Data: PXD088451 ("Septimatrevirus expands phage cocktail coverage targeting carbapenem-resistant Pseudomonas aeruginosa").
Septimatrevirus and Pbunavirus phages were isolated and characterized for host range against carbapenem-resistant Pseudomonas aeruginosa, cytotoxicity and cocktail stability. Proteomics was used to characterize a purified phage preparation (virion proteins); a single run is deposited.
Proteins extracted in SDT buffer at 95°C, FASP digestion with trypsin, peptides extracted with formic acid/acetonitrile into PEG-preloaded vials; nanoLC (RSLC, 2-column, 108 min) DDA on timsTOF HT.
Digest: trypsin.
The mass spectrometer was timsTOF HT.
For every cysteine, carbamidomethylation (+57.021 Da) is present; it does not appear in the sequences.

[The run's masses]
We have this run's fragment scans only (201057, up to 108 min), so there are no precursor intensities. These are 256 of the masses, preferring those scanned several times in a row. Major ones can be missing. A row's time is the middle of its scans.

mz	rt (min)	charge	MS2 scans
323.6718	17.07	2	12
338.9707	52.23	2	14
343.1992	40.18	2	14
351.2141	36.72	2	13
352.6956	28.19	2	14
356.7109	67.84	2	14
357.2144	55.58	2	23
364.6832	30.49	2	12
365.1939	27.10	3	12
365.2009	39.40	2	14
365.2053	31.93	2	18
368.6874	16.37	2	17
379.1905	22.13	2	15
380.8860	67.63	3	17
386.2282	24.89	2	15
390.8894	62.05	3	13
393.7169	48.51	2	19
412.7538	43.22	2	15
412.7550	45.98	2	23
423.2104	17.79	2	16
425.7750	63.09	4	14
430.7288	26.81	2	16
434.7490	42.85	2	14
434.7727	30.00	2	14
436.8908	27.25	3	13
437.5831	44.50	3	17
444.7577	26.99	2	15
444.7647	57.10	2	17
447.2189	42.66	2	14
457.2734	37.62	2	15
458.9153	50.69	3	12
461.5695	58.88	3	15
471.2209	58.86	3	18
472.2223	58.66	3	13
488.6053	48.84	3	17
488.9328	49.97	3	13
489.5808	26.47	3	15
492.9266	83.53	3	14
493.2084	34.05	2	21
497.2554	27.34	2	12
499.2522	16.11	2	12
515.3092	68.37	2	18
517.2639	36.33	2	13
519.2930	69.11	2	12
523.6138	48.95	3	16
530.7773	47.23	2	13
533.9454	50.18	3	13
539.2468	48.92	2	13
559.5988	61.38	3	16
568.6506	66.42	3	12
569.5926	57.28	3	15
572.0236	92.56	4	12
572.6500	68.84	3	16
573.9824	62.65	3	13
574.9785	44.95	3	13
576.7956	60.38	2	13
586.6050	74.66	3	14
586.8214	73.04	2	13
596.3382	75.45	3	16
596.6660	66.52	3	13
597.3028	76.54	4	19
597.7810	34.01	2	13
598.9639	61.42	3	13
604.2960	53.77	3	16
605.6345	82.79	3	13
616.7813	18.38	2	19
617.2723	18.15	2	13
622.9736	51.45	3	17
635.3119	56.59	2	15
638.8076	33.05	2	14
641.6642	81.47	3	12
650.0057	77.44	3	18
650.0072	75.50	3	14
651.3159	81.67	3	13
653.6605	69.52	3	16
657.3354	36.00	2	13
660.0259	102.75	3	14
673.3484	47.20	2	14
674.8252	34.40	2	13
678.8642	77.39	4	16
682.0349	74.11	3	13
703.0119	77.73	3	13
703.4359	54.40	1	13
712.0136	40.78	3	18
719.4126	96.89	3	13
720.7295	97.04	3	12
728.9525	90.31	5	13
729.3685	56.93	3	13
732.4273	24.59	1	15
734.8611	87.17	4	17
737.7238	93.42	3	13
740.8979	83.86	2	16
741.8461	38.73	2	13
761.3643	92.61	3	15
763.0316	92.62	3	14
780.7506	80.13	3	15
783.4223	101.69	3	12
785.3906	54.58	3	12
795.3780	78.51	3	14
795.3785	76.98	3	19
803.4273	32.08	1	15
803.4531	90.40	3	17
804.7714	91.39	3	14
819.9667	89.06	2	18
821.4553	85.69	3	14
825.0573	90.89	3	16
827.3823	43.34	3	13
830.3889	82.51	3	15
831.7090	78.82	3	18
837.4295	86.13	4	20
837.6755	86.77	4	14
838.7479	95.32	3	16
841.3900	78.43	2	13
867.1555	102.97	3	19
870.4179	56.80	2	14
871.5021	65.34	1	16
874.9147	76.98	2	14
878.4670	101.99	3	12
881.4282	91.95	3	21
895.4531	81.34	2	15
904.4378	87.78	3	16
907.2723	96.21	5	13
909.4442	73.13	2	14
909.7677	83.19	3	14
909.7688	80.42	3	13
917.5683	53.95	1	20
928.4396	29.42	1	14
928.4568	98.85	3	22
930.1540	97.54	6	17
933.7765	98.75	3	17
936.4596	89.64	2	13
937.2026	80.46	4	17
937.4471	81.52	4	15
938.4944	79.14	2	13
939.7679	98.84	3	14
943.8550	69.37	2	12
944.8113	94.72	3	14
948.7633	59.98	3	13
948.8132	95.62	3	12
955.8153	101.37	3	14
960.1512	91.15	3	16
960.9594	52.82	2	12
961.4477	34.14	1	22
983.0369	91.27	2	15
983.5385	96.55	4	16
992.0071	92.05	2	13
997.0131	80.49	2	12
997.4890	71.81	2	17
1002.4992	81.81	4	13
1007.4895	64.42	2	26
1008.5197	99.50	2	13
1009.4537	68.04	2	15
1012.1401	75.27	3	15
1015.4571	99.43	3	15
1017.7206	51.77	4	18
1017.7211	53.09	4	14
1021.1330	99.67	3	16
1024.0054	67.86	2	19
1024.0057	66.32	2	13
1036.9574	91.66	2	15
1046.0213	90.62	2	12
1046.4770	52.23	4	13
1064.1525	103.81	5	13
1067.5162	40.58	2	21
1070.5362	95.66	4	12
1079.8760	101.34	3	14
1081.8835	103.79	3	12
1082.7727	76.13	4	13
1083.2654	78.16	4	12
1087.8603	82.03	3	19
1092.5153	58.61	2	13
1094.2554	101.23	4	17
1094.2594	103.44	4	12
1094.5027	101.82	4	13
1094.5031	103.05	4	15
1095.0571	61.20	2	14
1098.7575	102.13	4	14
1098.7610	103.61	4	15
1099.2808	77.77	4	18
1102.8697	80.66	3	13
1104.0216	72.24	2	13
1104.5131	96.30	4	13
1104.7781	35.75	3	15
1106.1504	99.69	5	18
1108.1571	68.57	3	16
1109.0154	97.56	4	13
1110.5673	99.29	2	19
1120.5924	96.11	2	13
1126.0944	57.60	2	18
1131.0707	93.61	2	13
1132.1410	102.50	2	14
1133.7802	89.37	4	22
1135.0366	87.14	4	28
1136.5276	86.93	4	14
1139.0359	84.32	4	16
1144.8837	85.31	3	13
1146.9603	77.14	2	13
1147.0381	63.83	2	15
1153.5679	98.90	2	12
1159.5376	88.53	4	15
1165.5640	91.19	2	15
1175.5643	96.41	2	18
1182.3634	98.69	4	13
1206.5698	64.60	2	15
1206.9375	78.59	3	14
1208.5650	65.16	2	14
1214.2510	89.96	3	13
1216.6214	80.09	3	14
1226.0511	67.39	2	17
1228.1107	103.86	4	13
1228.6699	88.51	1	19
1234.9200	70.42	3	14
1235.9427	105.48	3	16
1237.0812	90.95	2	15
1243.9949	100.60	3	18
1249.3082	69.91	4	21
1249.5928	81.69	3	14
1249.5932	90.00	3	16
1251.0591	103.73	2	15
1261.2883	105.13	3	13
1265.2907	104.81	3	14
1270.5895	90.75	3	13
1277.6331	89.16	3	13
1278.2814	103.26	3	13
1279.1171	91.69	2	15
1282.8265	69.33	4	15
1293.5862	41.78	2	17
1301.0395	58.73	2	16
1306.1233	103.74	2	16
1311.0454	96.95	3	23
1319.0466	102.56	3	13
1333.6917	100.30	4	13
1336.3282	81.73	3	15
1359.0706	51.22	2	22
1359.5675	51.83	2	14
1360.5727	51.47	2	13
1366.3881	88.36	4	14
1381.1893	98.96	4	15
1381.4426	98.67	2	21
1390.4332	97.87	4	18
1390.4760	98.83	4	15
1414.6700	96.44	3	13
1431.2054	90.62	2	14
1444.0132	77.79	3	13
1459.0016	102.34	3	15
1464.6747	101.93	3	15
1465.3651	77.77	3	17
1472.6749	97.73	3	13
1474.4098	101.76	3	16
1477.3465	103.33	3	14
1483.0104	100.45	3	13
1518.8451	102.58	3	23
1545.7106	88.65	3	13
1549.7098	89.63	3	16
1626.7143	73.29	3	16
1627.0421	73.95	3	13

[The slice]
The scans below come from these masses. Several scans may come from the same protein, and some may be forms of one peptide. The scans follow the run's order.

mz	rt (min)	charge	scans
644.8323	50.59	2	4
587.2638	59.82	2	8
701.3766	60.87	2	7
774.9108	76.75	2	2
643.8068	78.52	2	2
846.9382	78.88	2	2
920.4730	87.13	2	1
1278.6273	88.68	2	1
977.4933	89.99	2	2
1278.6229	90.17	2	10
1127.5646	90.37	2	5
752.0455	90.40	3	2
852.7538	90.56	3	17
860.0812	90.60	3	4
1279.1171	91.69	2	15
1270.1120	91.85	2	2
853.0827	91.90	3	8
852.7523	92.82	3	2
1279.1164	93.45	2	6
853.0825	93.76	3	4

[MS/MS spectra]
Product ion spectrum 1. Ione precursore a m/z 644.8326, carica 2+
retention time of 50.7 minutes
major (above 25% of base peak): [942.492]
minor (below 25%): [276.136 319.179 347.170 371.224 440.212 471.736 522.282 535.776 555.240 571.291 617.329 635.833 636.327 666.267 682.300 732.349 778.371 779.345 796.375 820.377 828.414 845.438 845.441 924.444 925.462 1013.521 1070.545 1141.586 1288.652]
Candidate: FAGAPLDNDQIK 99%
Labelled peaks: 276.136: b3; 319.179: a4; 347.170: b4; 371.224: y3-NH3; 440.212: internal PLDN; 535.776: y10++; 555.240: internal PLDND; 571.291: y11++; 617.329: y5; 635.833: precursor-H2O++; 636.327: precursor-NH3++; 732.349: y6; 828.414: y7-NH3; 845.438: y7; 925.462: y8-NH3; 942.492: y8; 1013.521: y9; 1070.545: y10; 1141.586: y11; 1288.652: precursor

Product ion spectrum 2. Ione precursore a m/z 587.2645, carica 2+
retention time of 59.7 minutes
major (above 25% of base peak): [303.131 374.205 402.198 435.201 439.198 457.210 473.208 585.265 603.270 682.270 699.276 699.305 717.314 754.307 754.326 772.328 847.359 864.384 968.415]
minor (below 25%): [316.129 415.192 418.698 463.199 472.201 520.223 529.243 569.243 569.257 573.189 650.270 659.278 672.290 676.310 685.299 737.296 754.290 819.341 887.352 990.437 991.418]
Candidate: STNVSNNFGSF 99%
Labelled peaks: 303.131: b3; 374.205: a4; 402.198: b4; 415.192: internal NVSN; 439.198: y4-H2O; 457.210: y4; 472.201: b5-NH3; 585.265: b6-H2O; 603.270: b6; 685.299: y6; 699.305: b7-H2O; 717.314: b7; 754.307: y7-H2O; 772.328: y7; 847.359: b8-NH3; 864.384: b8; 968.415: y9-NH3; 990.437: b10-H2O; 991.418: b10-NH3

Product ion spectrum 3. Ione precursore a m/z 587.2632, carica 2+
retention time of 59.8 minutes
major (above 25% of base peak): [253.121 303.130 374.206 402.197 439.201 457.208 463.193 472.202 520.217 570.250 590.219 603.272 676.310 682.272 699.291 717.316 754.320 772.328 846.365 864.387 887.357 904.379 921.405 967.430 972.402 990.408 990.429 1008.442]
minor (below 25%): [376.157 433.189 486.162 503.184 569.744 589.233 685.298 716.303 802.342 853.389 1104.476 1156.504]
Same precursor as scan 2 and at about the same time. Recurring here: scan 2's b3, b4, b6, b7, b8, y4, y6 and y7.
Candidate: STNVSNNFGSF 99%
Labelled peaks: 253.121: y2; 303.130: b3; 374.206: a4; 402.197: b4; 439.201: y4-H2O; 457.208: y4; 463.193: internal SNNF; 472.202: b5-NH3; 603.272: b6; 685.298: y6; 717.316: b7; 754.320: y7-H2O; 772.328: y7; 846.365: b8-H2O; 853.389: y8-H2O; 864.387: b8; 904.379: b9-NH3; 921.405: b9; 967.430: y9-H2O; 990.429: b10-H2O; 1008.442: b10

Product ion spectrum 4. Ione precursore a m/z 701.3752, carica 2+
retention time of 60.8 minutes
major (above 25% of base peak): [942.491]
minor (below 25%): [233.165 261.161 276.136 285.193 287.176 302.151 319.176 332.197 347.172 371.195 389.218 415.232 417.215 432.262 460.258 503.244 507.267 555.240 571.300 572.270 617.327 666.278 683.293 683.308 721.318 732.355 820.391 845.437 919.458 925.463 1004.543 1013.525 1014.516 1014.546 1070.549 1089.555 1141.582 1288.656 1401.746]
Relative to scan 1, this peptide measures about 113.09 Da heavier. Shared peaks include that scan's y5, y6, y7, y8, y9, y10, y11 and y11++. Shifted by that mass: scan 1's b3 to 389.218 (b4 here), b4 to 460.258 (b5 here).
Candidate: LFAGAPLDNDQIK 99%
Labelled peaks: 233.165: a2; 261.161: b2; 276.136: internal FAG; 332.197: b3; 347.172: internal FAGA; 389.218: b4; 432.262: a5; 460.258: b5; 507.267: y9++; 555.240: internal PLDND; 571.300: y11++; 617.327: y5; 732.355: y6; 845.437: y7; 925.463: y8-NH3; 942.491: y8; 1013.525: y9; 1070.549: y10; 1141.582: y11; 1288.656: y12; 1401.746: precursor

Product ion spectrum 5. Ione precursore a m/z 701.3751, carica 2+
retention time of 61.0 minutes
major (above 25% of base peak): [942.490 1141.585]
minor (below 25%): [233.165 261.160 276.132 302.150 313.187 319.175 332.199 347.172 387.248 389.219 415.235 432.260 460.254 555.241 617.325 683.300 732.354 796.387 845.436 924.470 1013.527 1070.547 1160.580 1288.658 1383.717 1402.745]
Same precursor as scan 4 and at about the same time. Recurring here: that scan's y5, y6, y7, y8, y9, y10, y11 and y12.
Candidate: LFAGAPLDNDQIK 99%
Labelled peaks: 233.165: a2; 261.160: b2; 276.132: internal FAG; 332.199: b3; 347.172: internal FAGA; 389.219: b4; 432.260: a5; 460.254: b5; 555.241: internal PLDND; 617.325: y5; 683.300: internal PLDNDQ; 732.354: y6; 845.436: y7; 942.490: y8; 1013.527: y9; 1070.547: y10; 1141.585: y11; 1288.658: y12

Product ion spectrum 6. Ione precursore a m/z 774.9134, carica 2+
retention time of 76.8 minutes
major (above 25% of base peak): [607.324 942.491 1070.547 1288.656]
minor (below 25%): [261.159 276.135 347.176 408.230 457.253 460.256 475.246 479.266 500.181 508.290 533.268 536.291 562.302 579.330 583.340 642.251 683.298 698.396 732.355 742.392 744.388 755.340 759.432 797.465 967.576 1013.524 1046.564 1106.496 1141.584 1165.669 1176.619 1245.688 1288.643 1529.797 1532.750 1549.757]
Compared with scan 4, this peptide measures about 147.08 Da heavier. Shared peaks include scan 4's y6, y8, y9, y10, y11 and y12. Moved by the same mass: scan 4's b2 to 408.230 (b3 here), b3 to 479.266 (b4 here), b4 to 536.291 (b5 here), b5 to 607.324 (b6 here).
Candidate: FLFAGAPLDNDQIK 90%
Labelled peaks: 261.159: b2; 276.135: internal FAG; 408.230: b3; 479.266: b4; 508.290: a5; 536.291: b5; 579.330: a6; 607.324: b6; 683.298: internal PLDNDQ; 732.355: y6; 942.491: y8; 1013.524: y9; 1070.547: y10; 1141.584: y11; 1288.656: y12

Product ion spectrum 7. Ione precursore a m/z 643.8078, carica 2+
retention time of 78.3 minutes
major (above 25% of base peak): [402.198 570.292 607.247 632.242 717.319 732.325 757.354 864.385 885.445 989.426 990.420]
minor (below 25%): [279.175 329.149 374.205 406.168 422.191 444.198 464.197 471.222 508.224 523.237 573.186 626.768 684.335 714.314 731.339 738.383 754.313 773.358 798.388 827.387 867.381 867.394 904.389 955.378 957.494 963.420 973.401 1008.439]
Against scan 2, this peptide measures about 113.09 Da heavier. Shared peaks include scan 2's b4, b7 and b8. Shifted by that mass: that scan's y4 to 570.292 (y5 here).
Candidate: STNVSNNFGSFL 99%
Labelled peaks: 374.205: a4; 402.198: b4; 471.222: b5-H2O; 570.292: y5; 684.335: y6; 717.319: b7; 864.385: b8; 867.394: y8-H2O; 990.420: b10-H2O; 1008.439: b10

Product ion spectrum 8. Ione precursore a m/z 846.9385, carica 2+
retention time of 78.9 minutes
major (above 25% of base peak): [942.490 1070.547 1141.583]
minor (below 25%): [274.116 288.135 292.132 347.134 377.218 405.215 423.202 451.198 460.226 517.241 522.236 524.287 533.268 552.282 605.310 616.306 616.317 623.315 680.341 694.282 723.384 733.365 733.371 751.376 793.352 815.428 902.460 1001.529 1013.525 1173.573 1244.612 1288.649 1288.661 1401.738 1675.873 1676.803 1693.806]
Compared with scan 6, the neutral mass is about 144.05 Da heavier. Shared peaks include scan 6's y8, y9, y10, y11 and y12. Moved by the same mass: scan 6's b2 to 405.215 (b4 here), b3 to 552.282 (b5 here), b4 to 623.315 (b6 here), b5 to 680.341 (b7 here), b6 to 751.376 (b8 here).
Candidate: GSFLFAGAPLDNDQIK 90%
Labelled peaks: 274.116: b3-H2O; 292.132: b3; 377.218: a4; 405.215: b4; 524.287: a5; 552.282: b5; 605.310: b6-H2O; 623.315: b6; 680.341: b7; 723.384: a8; 733.365: b8-H2O; 751.376: b8; 942.490: y8; 1013.525: y9; 1070.547: y10; 1141.583: y11; 1288.649: y12; 1401.738: y13

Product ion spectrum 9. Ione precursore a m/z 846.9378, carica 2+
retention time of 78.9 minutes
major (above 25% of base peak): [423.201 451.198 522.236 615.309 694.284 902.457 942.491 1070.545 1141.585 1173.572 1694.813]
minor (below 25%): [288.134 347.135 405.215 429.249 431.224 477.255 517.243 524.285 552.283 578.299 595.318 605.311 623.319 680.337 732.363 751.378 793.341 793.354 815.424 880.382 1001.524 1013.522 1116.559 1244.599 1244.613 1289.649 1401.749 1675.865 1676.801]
The same precursor as scan 8 and at about the same time. The peaks in common include scan 8's b6, b7, b8, y8, y9, y10, y11 and y13.
Candidate: GSFLFAGAPLDNDQIK 90%
Labelled peaks: 405.215: b4; 524.285: a5; 552.283: b5; 605.311: b6-H2O; 623.319: b6; 680.337: b7; 732.363: y6; 751.378: b8; 942.491: y8; 1013.522: y9; 1070.545: y10; 1141.585: y11; 1173.572: b12-NH3; 1401.749: y13

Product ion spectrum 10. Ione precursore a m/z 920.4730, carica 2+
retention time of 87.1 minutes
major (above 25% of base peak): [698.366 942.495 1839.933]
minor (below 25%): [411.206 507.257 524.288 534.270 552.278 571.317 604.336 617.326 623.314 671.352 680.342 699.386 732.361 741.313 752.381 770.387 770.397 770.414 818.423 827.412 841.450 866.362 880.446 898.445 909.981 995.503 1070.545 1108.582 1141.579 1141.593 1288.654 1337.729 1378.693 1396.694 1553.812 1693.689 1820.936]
Relative to scan 8, the neutral mass is about 147.07 Da heavier. The peaks in common include scan 8's y8, y10, y11 and y12. Shifted by that mass: scan 8's b4 to 552.278 (b5 here), b6 to 770.387 (b7 here), b7 to 827.412 (b8 here), b8 to 898.445 (b9 here).
Candidate: FGSFLFAGAPLDNDQIK 99%
Labelled peaks: 507.257: y9++; 524.288: a5; 534.270: b5-H2O; 552.278: b5; 617.326: y5; 732.361: y6; 752.381: b7-H2O; 770.387: b7; 818.423: y15++; 827.412: b8; 880.446: b9-H2O; 898.445: b9; 942.495: y8; 995.503: b10; 1070.545: y10; 1108.582: b11; 1141.579: y11; 1288.654: y12; 1839.933: precursor

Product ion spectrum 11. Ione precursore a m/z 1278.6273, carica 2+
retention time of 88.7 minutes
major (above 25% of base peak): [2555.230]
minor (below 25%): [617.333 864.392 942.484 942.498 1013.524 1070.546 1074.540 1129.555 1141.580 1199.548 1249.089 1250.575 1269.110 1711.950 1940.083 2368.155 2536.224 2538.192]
Relative to scan 10, the neutral mass is about 716.31 Da heavier. Shared peaks include that scan's y5, y8, y10 and y11.
Candidate: STNVSNNFGSFLFAGAPLDNDQIK 90%
Labelled peaks: 617.333: y5; 864.392: b8; 942.484: y8; 1013.524: y9; 1070.546: y10; 1141.580: y11; 1250.575: b12-H2O; 2368.155: y22

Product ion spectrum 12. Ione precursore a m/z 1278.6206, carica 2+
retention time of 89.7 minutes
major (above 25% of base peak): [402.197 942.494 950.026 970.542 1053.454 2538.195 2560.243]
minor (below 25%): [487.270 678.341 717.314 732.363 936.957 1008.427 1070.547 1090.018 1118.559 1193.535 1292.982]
Relative to scan 10, the neutral mass is about 716.30 Da heavier. Recurring here: scan 10's y6, y8 and y10.
Candidate: STNVSNNFGSFLFAGAPLDNDQIK 90%
Labelled peaks: 402.197: b4; 717.314: b7; 732.363: y6; 942.494: y8; 1008.427: b10; 1070.547: y10; 1118.559: y21-H2O++

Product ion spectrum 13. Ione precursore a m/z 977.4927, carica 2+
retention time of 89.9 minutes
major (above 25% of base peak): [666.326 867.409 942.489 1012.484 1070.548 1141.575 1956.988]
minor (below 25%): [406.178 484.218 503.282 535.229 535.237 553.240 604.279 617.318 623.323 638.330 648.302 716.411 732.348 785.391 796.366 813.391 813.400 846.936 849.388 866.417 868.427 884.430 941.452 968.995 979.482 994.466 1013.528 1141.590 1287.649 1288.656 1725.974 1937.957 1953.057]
Compared with scan 10, this peptide measures about 114.04 Da heavier. Recurring here: that scan's y5, y6, y8, y10, y11 and y12. Shifted by that mass: that scan's b5 to 666.326 (b6 here), b7 to 884.430 (b8 here), b8 to 941.452 (b9 here), b9 to 1012.484 (b10 here).
Candidate: NFGSFLFAGAPLDNDQIK 99%
Labelled peaks: 406.178: b4; 503.282: y4; 535.229: b5-H2O; 553.240: b5; 617.318: y5; 638.330: a6; 666.326: b6; 732.348: y6; 796.366: b7-NH3; 813.391: b7; 846.936: y16++; 866.417: b8-H2O; 867.409: b8-NH3; 884.430: b8; 941.452: b9; 942.489: y8; 994.466: b10-H2O; 1012.484: b10; 1013.528: y9; 1070.548: y10; 1141.590: y11; 1288.656: y12

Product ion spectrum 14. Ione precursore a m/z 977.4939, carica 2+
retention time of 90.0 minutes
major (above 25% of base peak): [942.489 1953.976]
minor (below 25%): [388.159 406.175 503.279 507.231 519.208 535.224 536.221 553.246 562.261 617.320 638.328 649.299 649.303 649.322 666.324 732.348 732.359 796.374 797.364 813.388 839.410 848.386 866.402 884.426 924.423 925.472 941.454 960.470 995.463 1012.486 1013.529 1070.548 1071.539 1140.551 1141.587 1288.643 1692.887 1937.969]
The same precursor as scan 13 and at about the same time. Shared peaks include that scan's y4, y5, y6, y8, y9, y10, y11 and y12.
Candidate: NFGSFLFAGAPLDNDQIK 99%
Labelled peaks: 388.159: b4-H2O; 406.175: b4; 503.279: y4; 535.224: b5-H2O; 536.221: b5-NH3; 553.246: b5; 617.320: y5; 638.328: a6; 649.299: b6-NH3; 666.324: b6; 732.348: y6; 796.374: b7-NH3; 813.388: b7; 866.402: b8-H2O; 884.426: b8; 924.423: b9-NH3; 925.472: y8-NH3; 941.454: b9; 942.489: y8; 995.463: b10-NH3; 1012.486: b10; 1013.529: y9; 1070.548: y10; 1141.587: y11; 1288.643: y12; 1692.887: y16; 1953.976: precursor

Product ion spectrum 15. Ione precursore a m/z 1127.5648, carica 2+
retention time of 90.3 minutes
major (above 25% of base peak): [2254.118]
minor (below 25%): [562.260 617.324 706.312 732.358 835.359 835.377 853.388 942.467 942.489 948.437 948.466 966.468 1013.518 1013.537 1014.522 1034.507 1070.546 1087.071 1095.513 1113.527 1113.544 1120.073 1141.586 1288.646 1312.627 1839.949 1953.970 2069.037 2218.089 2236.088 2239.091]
Compared with scan 14, this peptide measures about 300.14 Da heavier. The peaks in common include that scan's y5, y6, y8, y9, y10, y11 and y12. Shifted by that mass: that scan's b4 to 706.312 (b7 here), b5 to 853.388 (b8 here), b6 to 966.468 (b9 here), b7 to 1113.544 (b10 here), b10 to 1312.627 (b13 here).
Candidate: VSNNFGSFLFAGAPLDNDQIK 99%
Labelled peaks: 562.260: b5; 617.324: y5; 706.312: b7; 732.358: y6; 835.377: b8-H2O; 853.388: b8; 942.489: y8; 948.466: b9-H2O; 966.468: b9; 1013.518: y9; 1014.522: y9 13C; 1034.507: y19++; 1070.546: y10; 1095.513: b10-H2O; 1113.544: b10; 1141.586: y11; 1288.646: y12; 1312.627: b13; 1839.949: y17; 1953.970: y18; 2254.118: precursor

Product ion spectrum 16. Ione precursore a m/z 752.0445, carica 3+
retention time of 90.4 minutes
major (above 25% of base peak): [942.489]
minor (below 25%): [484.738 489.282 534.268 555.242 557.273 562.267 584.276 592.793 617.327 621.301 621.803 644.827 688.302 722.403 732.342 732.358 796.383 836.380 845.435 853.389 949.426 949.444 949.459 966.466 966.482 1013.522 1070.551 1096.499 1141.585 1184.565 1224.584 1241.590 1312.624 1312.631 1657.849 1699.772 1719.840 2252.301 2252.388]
Same neutral mass as scan 15, in a different charge state and at about the same time. The peaks in common include scan 15's b9, b13, y5, y6, y8, y9, y10 and y11.
Candidate: VSNNFGSFLFAGAPLDNDQIK 99%
Labelled peaks: 534.268: a5; 555.242: internal PLDND; 562.267: b5; 617.327: y5; 644.827: y12++; 688.302: b7-H2O; 732.358: y6; 845.435: y7; 853.389: b8; 942.489: y8; 949.444: b9-NH3; 966.466: b9; 1013.522: y9; 1070.551: y10; 1096.499: b10-NH3; 1141.585: y11; 1184.565: b11; 1224.584: b12-NH3; 1241.590: b12; 1312.631: b13

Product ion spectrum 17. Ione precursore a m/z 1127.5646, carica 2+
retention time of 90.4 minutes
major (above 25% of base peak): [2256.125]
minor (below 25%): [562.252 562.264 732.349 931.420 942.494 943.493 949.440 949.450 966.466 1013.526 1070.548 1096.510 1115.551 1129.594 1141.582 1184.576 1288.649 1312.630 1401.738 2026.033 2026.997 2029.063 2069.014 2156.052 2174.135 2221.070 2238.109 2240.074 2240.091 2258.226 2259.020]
Same precursor as scan 15 and at about the same time. The peaks in common include that scan's b9, b13, y6, y8, y9, y10, y11 and y12.
Candidate: VSNNFGSFLFAGAPLDNDQIK 90%
Labelled peaks: 562.264: b5; 732.349: y6; 942.494: y8; 949.440: b9-NH3; 966.466: b9; 1013.526: y9; 1070.548: y10; 1096.510: b10-NH3; 1141.582: y11; 1184.576: b11; 1288.649: y12; 1312.630: b13; 1401.738: y13

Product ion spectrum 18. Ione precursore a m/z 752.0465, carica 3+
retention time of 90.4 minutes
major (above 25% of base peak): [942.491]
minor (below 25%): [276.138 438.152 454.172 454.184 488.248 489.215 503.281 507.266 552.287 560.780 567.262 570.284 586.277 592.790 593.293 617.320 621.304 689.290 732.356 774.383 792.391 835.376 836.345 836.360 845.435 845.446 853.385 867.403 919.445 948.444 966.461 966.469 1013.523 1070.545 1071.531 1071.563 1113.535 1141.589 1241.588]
Same neutral mass as scan 15, in a different charge state and at about the same time. The peaks in common include that scan's b9, b10, y5, y6, y8, y9, y10 and y11.
Candidate: VSNNFGSFLFAGAPLDNDQIK 99%
Labelled peaks: 503.281: y4; 507.266: y9++; 617.320: y5; 689.290: b7-NH3; 732.356: y6; 835.376: b8-H2O; 836.360: b8-NH3; 845.435: y7; 853.385: b8; 942.491: y8; 948.444: b9-H2O; 966.469: b9; 1013.523: y9; 1070.545: y10; 1113.535: b10; 1141.589: y11; 1241.588: b12

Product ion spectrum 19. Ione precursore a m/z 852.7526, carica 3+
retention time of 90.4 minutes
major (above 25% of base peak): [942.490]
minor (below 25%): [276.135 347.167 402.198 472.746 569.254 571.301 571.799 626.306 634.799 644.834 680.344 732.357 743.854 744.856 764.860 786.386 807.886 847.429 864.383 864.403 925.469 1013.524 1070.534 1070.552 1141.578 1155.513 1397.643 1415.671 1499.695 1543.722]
Same neutral mass as scan 11, in a different charge state, but 2 min later. The peaks in common include scan 11's b8, y8, y9, y10 and y11.
Candidate: STNVSNNFGSFLFAGAPLDNDQIK 90%
Labelled peaks: 276.135: internal FAG; 402.198: b4; 571.301: y11++; 644.834: y12++; 732.357: y6; 864.383: b8; 925.469: y8-NH3; 942.490: y8; 1013.524: y9; 1070.552: y10; 1141.578: y11; 1155.513: b11; 1397.643: b13-H2O; 1415.671: b13; 1543.722: b15

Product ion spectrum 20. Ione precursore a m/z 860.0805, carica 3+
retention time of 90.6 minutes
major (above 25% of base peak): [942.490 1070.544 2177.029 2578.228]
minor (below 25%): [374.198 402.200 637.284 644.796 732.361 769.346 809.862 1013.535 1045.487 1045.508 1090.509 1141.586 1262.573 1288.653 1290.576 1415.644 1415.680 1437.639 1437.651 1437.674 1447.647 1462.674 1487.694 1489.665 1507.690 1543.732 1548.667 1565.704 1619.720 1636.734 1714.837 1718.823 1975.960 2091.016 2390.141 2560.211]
Candidate: not identified

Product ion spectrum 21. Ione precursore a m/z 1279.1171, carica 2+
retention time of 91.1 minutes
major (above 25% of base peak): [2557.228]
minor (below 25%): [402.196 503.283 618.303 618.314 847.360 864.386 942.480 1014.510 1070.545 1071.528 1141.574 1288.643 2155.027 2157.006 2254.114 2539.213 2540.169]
Candidate: STNVSNNFGSFLFAGAPLDNDQIK via the M+1 peak 80%; else other 20%
Labelled peaks: 402.196: b4; 503.283: y4; 847.360: b8-NH3; 864.386: b8; 942.480: y8; 1070.545: y10; 1141.574: y11; 1288.643: y12; 2155.027: y20; 2254.114: y21

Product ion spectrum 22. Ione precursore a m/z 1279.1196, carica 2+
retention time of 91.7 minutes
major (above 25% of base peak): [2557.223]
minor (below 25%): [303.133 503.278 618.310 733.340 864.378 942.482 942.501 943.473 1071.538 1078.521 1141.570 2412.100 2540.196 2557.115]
Compared with scan 11, this peptide measures about 0.98 Da heavier. Shared peaks include that scan's b8. Shifted by that mass: that scan's y5 to 618.310, y8 to 943.473, y10 to 1071.538.
Candidate: STNVSNNFGSFLFAGAPLDN[+0.9840]DQIK 85%; else other 15%
Labelled peaks: 303.133: b3; 503.278: y4; 618.310: y5; 733.340: y6; 864.378: b8; 943.473: y8; 1071.538: y10; 1078.521: y20++; 2557.223: precursor

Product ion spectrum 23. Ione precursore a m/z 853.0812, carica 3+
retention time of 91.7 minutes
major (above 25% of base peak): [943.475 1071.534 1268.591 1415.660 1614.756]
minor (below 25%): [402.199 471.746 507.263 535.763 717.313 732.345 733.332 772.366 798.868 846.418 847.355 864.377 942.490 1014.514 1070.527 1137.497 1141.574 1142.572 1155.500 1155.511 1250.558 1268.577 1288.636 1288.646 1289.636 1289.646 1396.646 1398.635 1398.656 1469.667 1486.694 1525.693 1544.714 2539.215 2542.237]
The same neutral mass as scan 22, at another charge and at about the same time. The peaks in common include that scan's b8, y6, y8 and y10.
Candidate: STNVSNNFGSFLFAGAPLDN[+0.9840]DQIK 70%; else STNVSNNFGSFLFAGAPLDNDQ[+0.9840]IK 15%; else other 15%
Labelled peaks, assuming the first: 402.199: b4; 717.313: b7; 733.332: y6; 846.418: y7; 847.355: b8-NH3; 864.377: b8; 943.475: y8; 1014.514: y9; 1071.534: y10; 1137.497: b11-H2O; 1142.572: y11; 1155.511: b11; 1268.591: b12; 1289.636: y12; 1398.635: b13-NH3; 1415.660: b13; 1469.667: b14-NH3; 1486.694: b14; 1525.693: b15-H2O; 1614.756: b16

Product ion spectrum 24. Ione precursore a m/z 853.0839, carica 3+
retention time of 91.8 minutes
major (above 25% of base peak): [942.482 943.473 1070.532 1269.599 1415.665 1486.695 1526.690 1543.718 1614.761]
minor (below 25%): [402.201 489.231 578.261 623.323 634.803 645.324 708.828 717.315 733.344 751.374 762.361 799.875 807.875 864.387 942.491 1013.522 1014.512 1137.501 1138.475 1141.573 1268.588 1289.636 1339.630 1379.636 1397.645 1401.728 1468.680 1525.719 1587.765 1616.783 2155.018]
The same neutral mass as scan 22, in a different charge state and at about the same time. Recurring here: that scan's b8, y6 and y8.
Candidate: STNVSNNFGSFLFAGAPLDN[+0.9840]DQIK 50%; else STNVSNNFGSFLFAGAPLDNDQIK via the M+1 peak 20%; else STNVSNNFGSFLFAGAPLDNDQ[+0.9840]IK 10%; else other 20%
Labelled peaks, assuming the first: 402.201: b4; 489.231: b5; 645.324: y12++; 717.315: b7; 733.344: y6; 864.387: b8; 943.473: y8; 1014.512: y9; 1137.501: b11-H2O; 1138.475: b11-NH3; 1268.588: b12; 1289.636: y12; 1397.645: b13-H2O; 1415.665: b13; 1468.680: b14-H2O; 1486.695: b14; 1525.719: b15-H2O; 1526.690: b15-NH3; 1543.718: b15; 1614.761: b16

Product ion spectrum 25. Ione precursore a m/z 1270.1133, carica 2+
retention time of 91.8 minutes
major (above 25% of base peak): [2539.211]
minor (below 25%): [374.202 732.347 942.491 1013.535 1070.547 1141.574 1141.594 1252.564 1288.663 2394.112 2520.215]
Candidate: STNVSNN[-17.0265]FGSFLFAGAPLDNDQIK 10%; else STNVSN[-17.0265]NFGSFLFAGAPLDNDQIK 10%; else STN[-17.0265]VSNNFGSFLFAGAPLDNDQIK 10%; else other 70%
Labelled peaks, assuming the first: 732.347: y6; 942.491: y8; 1013.535: y9; 1070.547: y10; 1141.594: y11; 1288.663: y12; 2539.211: precursor

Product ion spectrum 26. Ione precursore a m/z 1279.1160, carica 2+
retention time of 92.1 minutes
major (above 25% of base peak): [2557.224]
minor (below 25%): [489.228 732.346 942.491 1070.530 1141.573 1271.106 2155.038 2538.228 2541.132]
Candidate: STNVSNN[+0.9840]FGSFLFAGAPLDNDQIK 20%; else STNVSN[+0.9840]NFGSFLFAGAPLDNDQIK 20%; else STNVSNNFGSFLFAGAPLDNDQIK via the M+1 peak 10%; else STN[+0.9840]VSNNFGSFLFAGAPLDNDQIK 5%; else other 45%
Labelled peaks, assuming the first: 489.228: b5; 732.346: y6; 942.491: y8; 1070.530: y10; 1141.573: y11

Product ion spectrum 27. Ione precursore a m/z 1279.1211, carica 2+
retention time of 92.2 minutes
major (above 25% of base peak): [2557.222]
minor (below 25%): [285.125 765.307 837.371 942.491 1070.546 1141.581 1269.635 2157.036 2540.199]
Candidate: STNVSN[+0.9840]NFGSFLFAGAPLDNDQIK 20%; else STNVSNN[+0.9840]FGSFLFAGAPLDNDQIK 20%; else STNVSNNFGSFLFAGAPLDNDQIK via the M+1 peak 15%; else other 45%
Labelled peaks, assuming the first: 942.491: y8; 1070.546: y10; 1141.581: y11; 2557.222: precursor

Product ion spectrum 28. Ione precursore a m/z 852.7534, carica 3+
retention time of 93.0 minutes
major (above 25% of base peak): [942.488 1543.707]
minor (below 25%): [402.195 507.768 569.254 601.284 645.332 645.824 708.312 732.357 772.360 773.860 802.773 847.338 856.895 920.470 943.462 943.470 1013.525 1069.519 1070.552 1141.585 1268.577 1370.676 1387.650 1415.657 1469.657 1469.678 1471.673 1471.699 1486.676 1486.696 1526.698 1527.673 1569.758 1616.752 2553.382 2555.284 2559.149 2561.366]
Same neutral mass as scan 11, at another charge, but 4 min later. The peaks in common include that scan's y8, y9, y10 and y11.
Candidate: STNVSNNFGSFLFAGAPLDNDQIK 90%
Labelled peaks: 402.195: b4; 732.357: y6; 920.470: y17++; 942.488: y8; 1013.525: y9; 1069.519: y20-NH3++; 1070.552: y10; 1141.585: y11; 1268.577: b12; 1415.657: b13; 1469.678: b14-NH3; 1486.696: b14; 1526.698: b15-NH3; 1543.707: b15

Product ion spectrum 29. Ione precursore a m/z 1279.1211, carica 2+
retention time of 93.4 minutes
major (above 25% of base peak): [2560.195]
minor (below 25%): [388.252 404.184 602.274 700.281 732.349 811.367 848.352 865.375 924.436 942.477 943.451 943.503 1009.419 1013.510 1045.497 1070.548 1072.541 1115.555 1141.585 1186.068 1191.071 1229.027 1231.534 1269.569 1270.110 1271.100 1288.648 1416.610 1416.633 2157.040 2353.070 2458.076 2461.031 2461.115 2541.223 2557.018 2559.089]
Candidate: STNVSN[+0.9840]NFGSFLFAGAPLDNDQIK 35%; else STN[+0.9840]VSNNFGSFLFAGAPLDNDQIK 30%; else STNVSNN[+0.9840]FGSFLFAGAPLDNDQIK 20%; else other 15%
Labelled peaks, assuming the first: 388.252: y3; 700.281: b7-H2O; 732.349: y6; 848.352: b8-NH3; 865.375: b8; 942.477: y8; 1009.419: b10; 1013.510: y9; 1070.548: y10; 1141.585: y11; 1269.569: b12; 1270.110: precursor-H2O++; 1288.648: y12; 1416.633: b13

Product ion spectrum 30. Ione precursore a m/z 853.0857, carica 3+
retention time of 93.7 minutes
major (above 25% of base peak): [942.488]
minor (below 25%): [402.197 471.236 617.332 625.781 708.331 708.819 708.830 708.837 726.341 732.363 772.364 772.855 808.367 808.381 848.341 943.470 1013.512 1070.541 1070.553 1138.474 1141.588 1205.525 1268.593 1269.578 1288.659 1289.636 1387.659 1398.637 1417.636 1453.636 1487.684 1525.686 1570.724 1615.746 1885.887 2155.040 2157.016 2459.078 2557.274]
Against scan 11, this peptide measures about 1.00 Da heavier. The peaks in common include that scan's y5, y8, y9, y10 and y11.
Candidate: STNVSN[+0.9840]NFGSFLFAGAPLDNDQIK 55%; else STNVSNN[+0.9840]FGSFLFAGAPLDNDQIK 25%; else other 20%
Labelled peaks, assuming the first: 402.197: b4; 617.332: y5; 732.363: y6; 848.341: b8-NH3; 942.488: y8; 1013.512: y9; 1070.553: y10; 1138.474: b11-H2O; 1141.588: y11; 1269.578: b12; 1288.659: y12; 1398.637: b13-H2O; 1487.684: b14; 1615.746: b16

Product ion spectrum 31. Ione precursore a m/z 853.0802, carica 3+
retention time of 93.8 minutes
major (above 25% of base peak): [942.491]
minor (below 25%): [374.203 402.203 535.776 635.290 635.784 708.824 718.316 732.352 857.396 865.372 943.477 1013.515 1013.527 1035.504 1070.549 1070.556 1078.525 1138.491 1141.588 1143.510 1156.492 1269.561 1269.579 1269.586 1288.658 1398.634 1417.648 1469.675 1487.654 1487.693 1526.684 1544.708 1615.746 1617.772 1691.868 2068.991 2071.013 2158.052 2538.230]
Relative to scan 11, the neutral mass is about 0.98 Da heavier. Shared peaks include scan 11's y8, y9, y10 and y11. Moved by the same mass: scan 11's b8 to 865.372.
Candidate: STNVSN[+0.9840]NFGSFLFAGAPLDNDQIK 50%; else STNVSNN[+0.9840]FGSFLFAGAPLDNDQIK 35%; else other 15%
Labelled peaks, assuming the first: 374.203: a4; 402.203: b4; 535.776: y10++; 732.352: y6; 865.372: b8; 942.491: y8; 1013.527: y9; 1070.549: y10; 1078.525: y20++; 1138.491: b11-H2O; 1141.588: y11; 1156.492: b11; 1269.579: b12; 1288.658: y12; 1398.634: b13-H2O; 1469.675: b14-H2O; 1487.693: b14; 1526.684: b15-H2O; 1544.708: b15; 1615.746: b16; 2068.991: y19

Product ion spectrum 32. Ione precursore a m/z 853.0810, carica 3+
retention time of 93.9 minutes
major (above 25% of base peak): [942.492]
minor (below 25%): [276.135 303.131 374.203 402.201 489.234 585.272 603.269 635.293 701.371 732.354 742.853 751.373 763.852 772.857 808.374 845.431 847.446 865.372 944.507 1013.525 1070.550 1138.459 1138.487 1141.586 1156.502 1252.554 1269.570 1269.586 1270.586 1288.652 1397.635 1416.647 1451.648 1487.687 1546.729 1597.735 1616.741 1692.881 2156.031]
Against scan 11, this peptide measures about 0.98 Da heavier. The peaks in common include that scan's y8, y9, y10 and y11. Shifted by that mass: that scan's b8 to 865.372.
Candidate: STNVSNN[+0.9840]FGSFLFAGAPLDNDQIK 90%; else STNVSN[+0.9840]NFGSFLFAGAPLDNDQIK 5%
Labelled peaks, assuming the first: 276.135: internal FAG; 303.131: b3; 374.203: a4; 402.201: b4; 489.234: b5; 585.272: b6-H2O; 603.269: b6; 701.371: y13++; 732.354: y6; 845.431: y7; 865.372: b8; 942.492: y8; 1013.525: y9; 1070.550: y10; 1138.487: b11-H2O; 1141.586: y11; 1156.502: b11; 1252.554: b12-NH3; 1269.570: b12; 1288.652: y12; 1416.647: b13; 1487.687: b14; 1597.735: b16-H2O; 1692.881: y16; 2156.031: y20

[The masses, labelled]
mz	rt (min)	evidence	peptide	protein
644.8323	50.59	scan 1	FAGAPLDNDQIK	Uncharacterized protein (A0A6M4B9K2)
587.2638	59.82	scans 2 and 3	STNVSNNFGSF	Uncharacterized protein (A0A6M4B9K2)
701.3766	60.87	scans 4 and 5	LFAGAPLDNDQIK	Uncharacterized protein (A0A6M4B9K2)
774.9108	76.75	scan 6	FLFAGAPLDNDQIK	Uncharacterized protein (A0A6M4B9K2)
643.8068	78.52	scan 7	STNVSNNFGSFL	Uncharacterized protein (A0A6M4B9K2)
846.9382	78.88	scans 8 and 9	GSFLFAGAPLDNDQIK	Uncharacterized protein (A0A6M4B9K2)
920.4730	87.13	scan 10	FGSFLFAGAPLDNDQIK	Uncharacterized protein (A0A6M4B9K2)
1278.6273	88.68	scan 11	STNVSNNFGSFLFAGAPLDNDQIK	Uncharacterized protein (A0A6M4B9K2)
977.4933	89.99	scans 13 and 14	NFGSFLFAGAPLDNDQIK	Uncharacterized protein (A0A6M4B9K2)
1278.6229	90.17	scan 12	STNVSNNFGSFLFAGAPLDNDQIK	Uncharacterized protein (A0A6M4B9K2)
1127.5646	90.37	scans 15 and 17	VSNNFGSFLFAGAPLDNDQIK	Uncharacterized protein (A0A6M4B9K2)
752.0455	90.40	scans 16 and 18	VSNNFGSFLFAGAPLDNDQIK	Uncharacterized protein (A0A6M4B9K2)
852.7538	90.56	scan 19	STNVSNNFGSFLFAGAPLDNDQIK	Uncharacterized protein (A0A6M4B9K2)
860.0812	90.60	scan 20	unlabelled	-
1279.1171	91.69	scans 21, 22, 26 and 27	STNVSNNFGSFLFAGAPLDN[+0.9840]DQIK	Uncharacterized protein (A0A6M4B9K2)
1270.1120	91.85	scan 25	STNVSNN[-17.0265]FGSFLFAGAPLDNDQIK (only a guess)	Uncharacterized protein (A0A6M4B9K2), if the peptide is right
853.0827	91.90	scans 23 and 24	STNVSNNFGSFLFAGAPLDN[+0.9840]DQIK (site uncertain)	Uncharacterized protein (A0A6M4B9K2)
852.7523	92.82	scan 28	STNVSNNFGSFLFAGAPLDNDQIK	Uncharacterized protein (A0A6M4B9K2)
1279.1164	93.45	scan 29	STNVSN[+0.9840]NFGSFLFAGAPLDNDQIK (site uncertain)	Uncharacterized protein (A0A6M4B9K2)
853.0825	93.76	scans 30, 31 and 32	STNVSNN[+0.9840]FGSFLFAGAPLDNDQIK (site uncertain)	Uncharacterized protein (A0A6M4B9K2)

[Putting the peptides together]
- Scans 1, 2, 3, 4, 5, 6, 7, 8, 9, 10, 11, 12, 13, 14, 15, 16, 17, 18, 19, 22, 23, 24, 28, 29, 31 and 32: 10 peptides of Uncharacterized protein (A0A6M4B9K2, Pseudomonas phage Epa15). These scans cover residues 193-216 of its 475 residues. Scans 21, 25, 26, 27 and 30 may belong here too.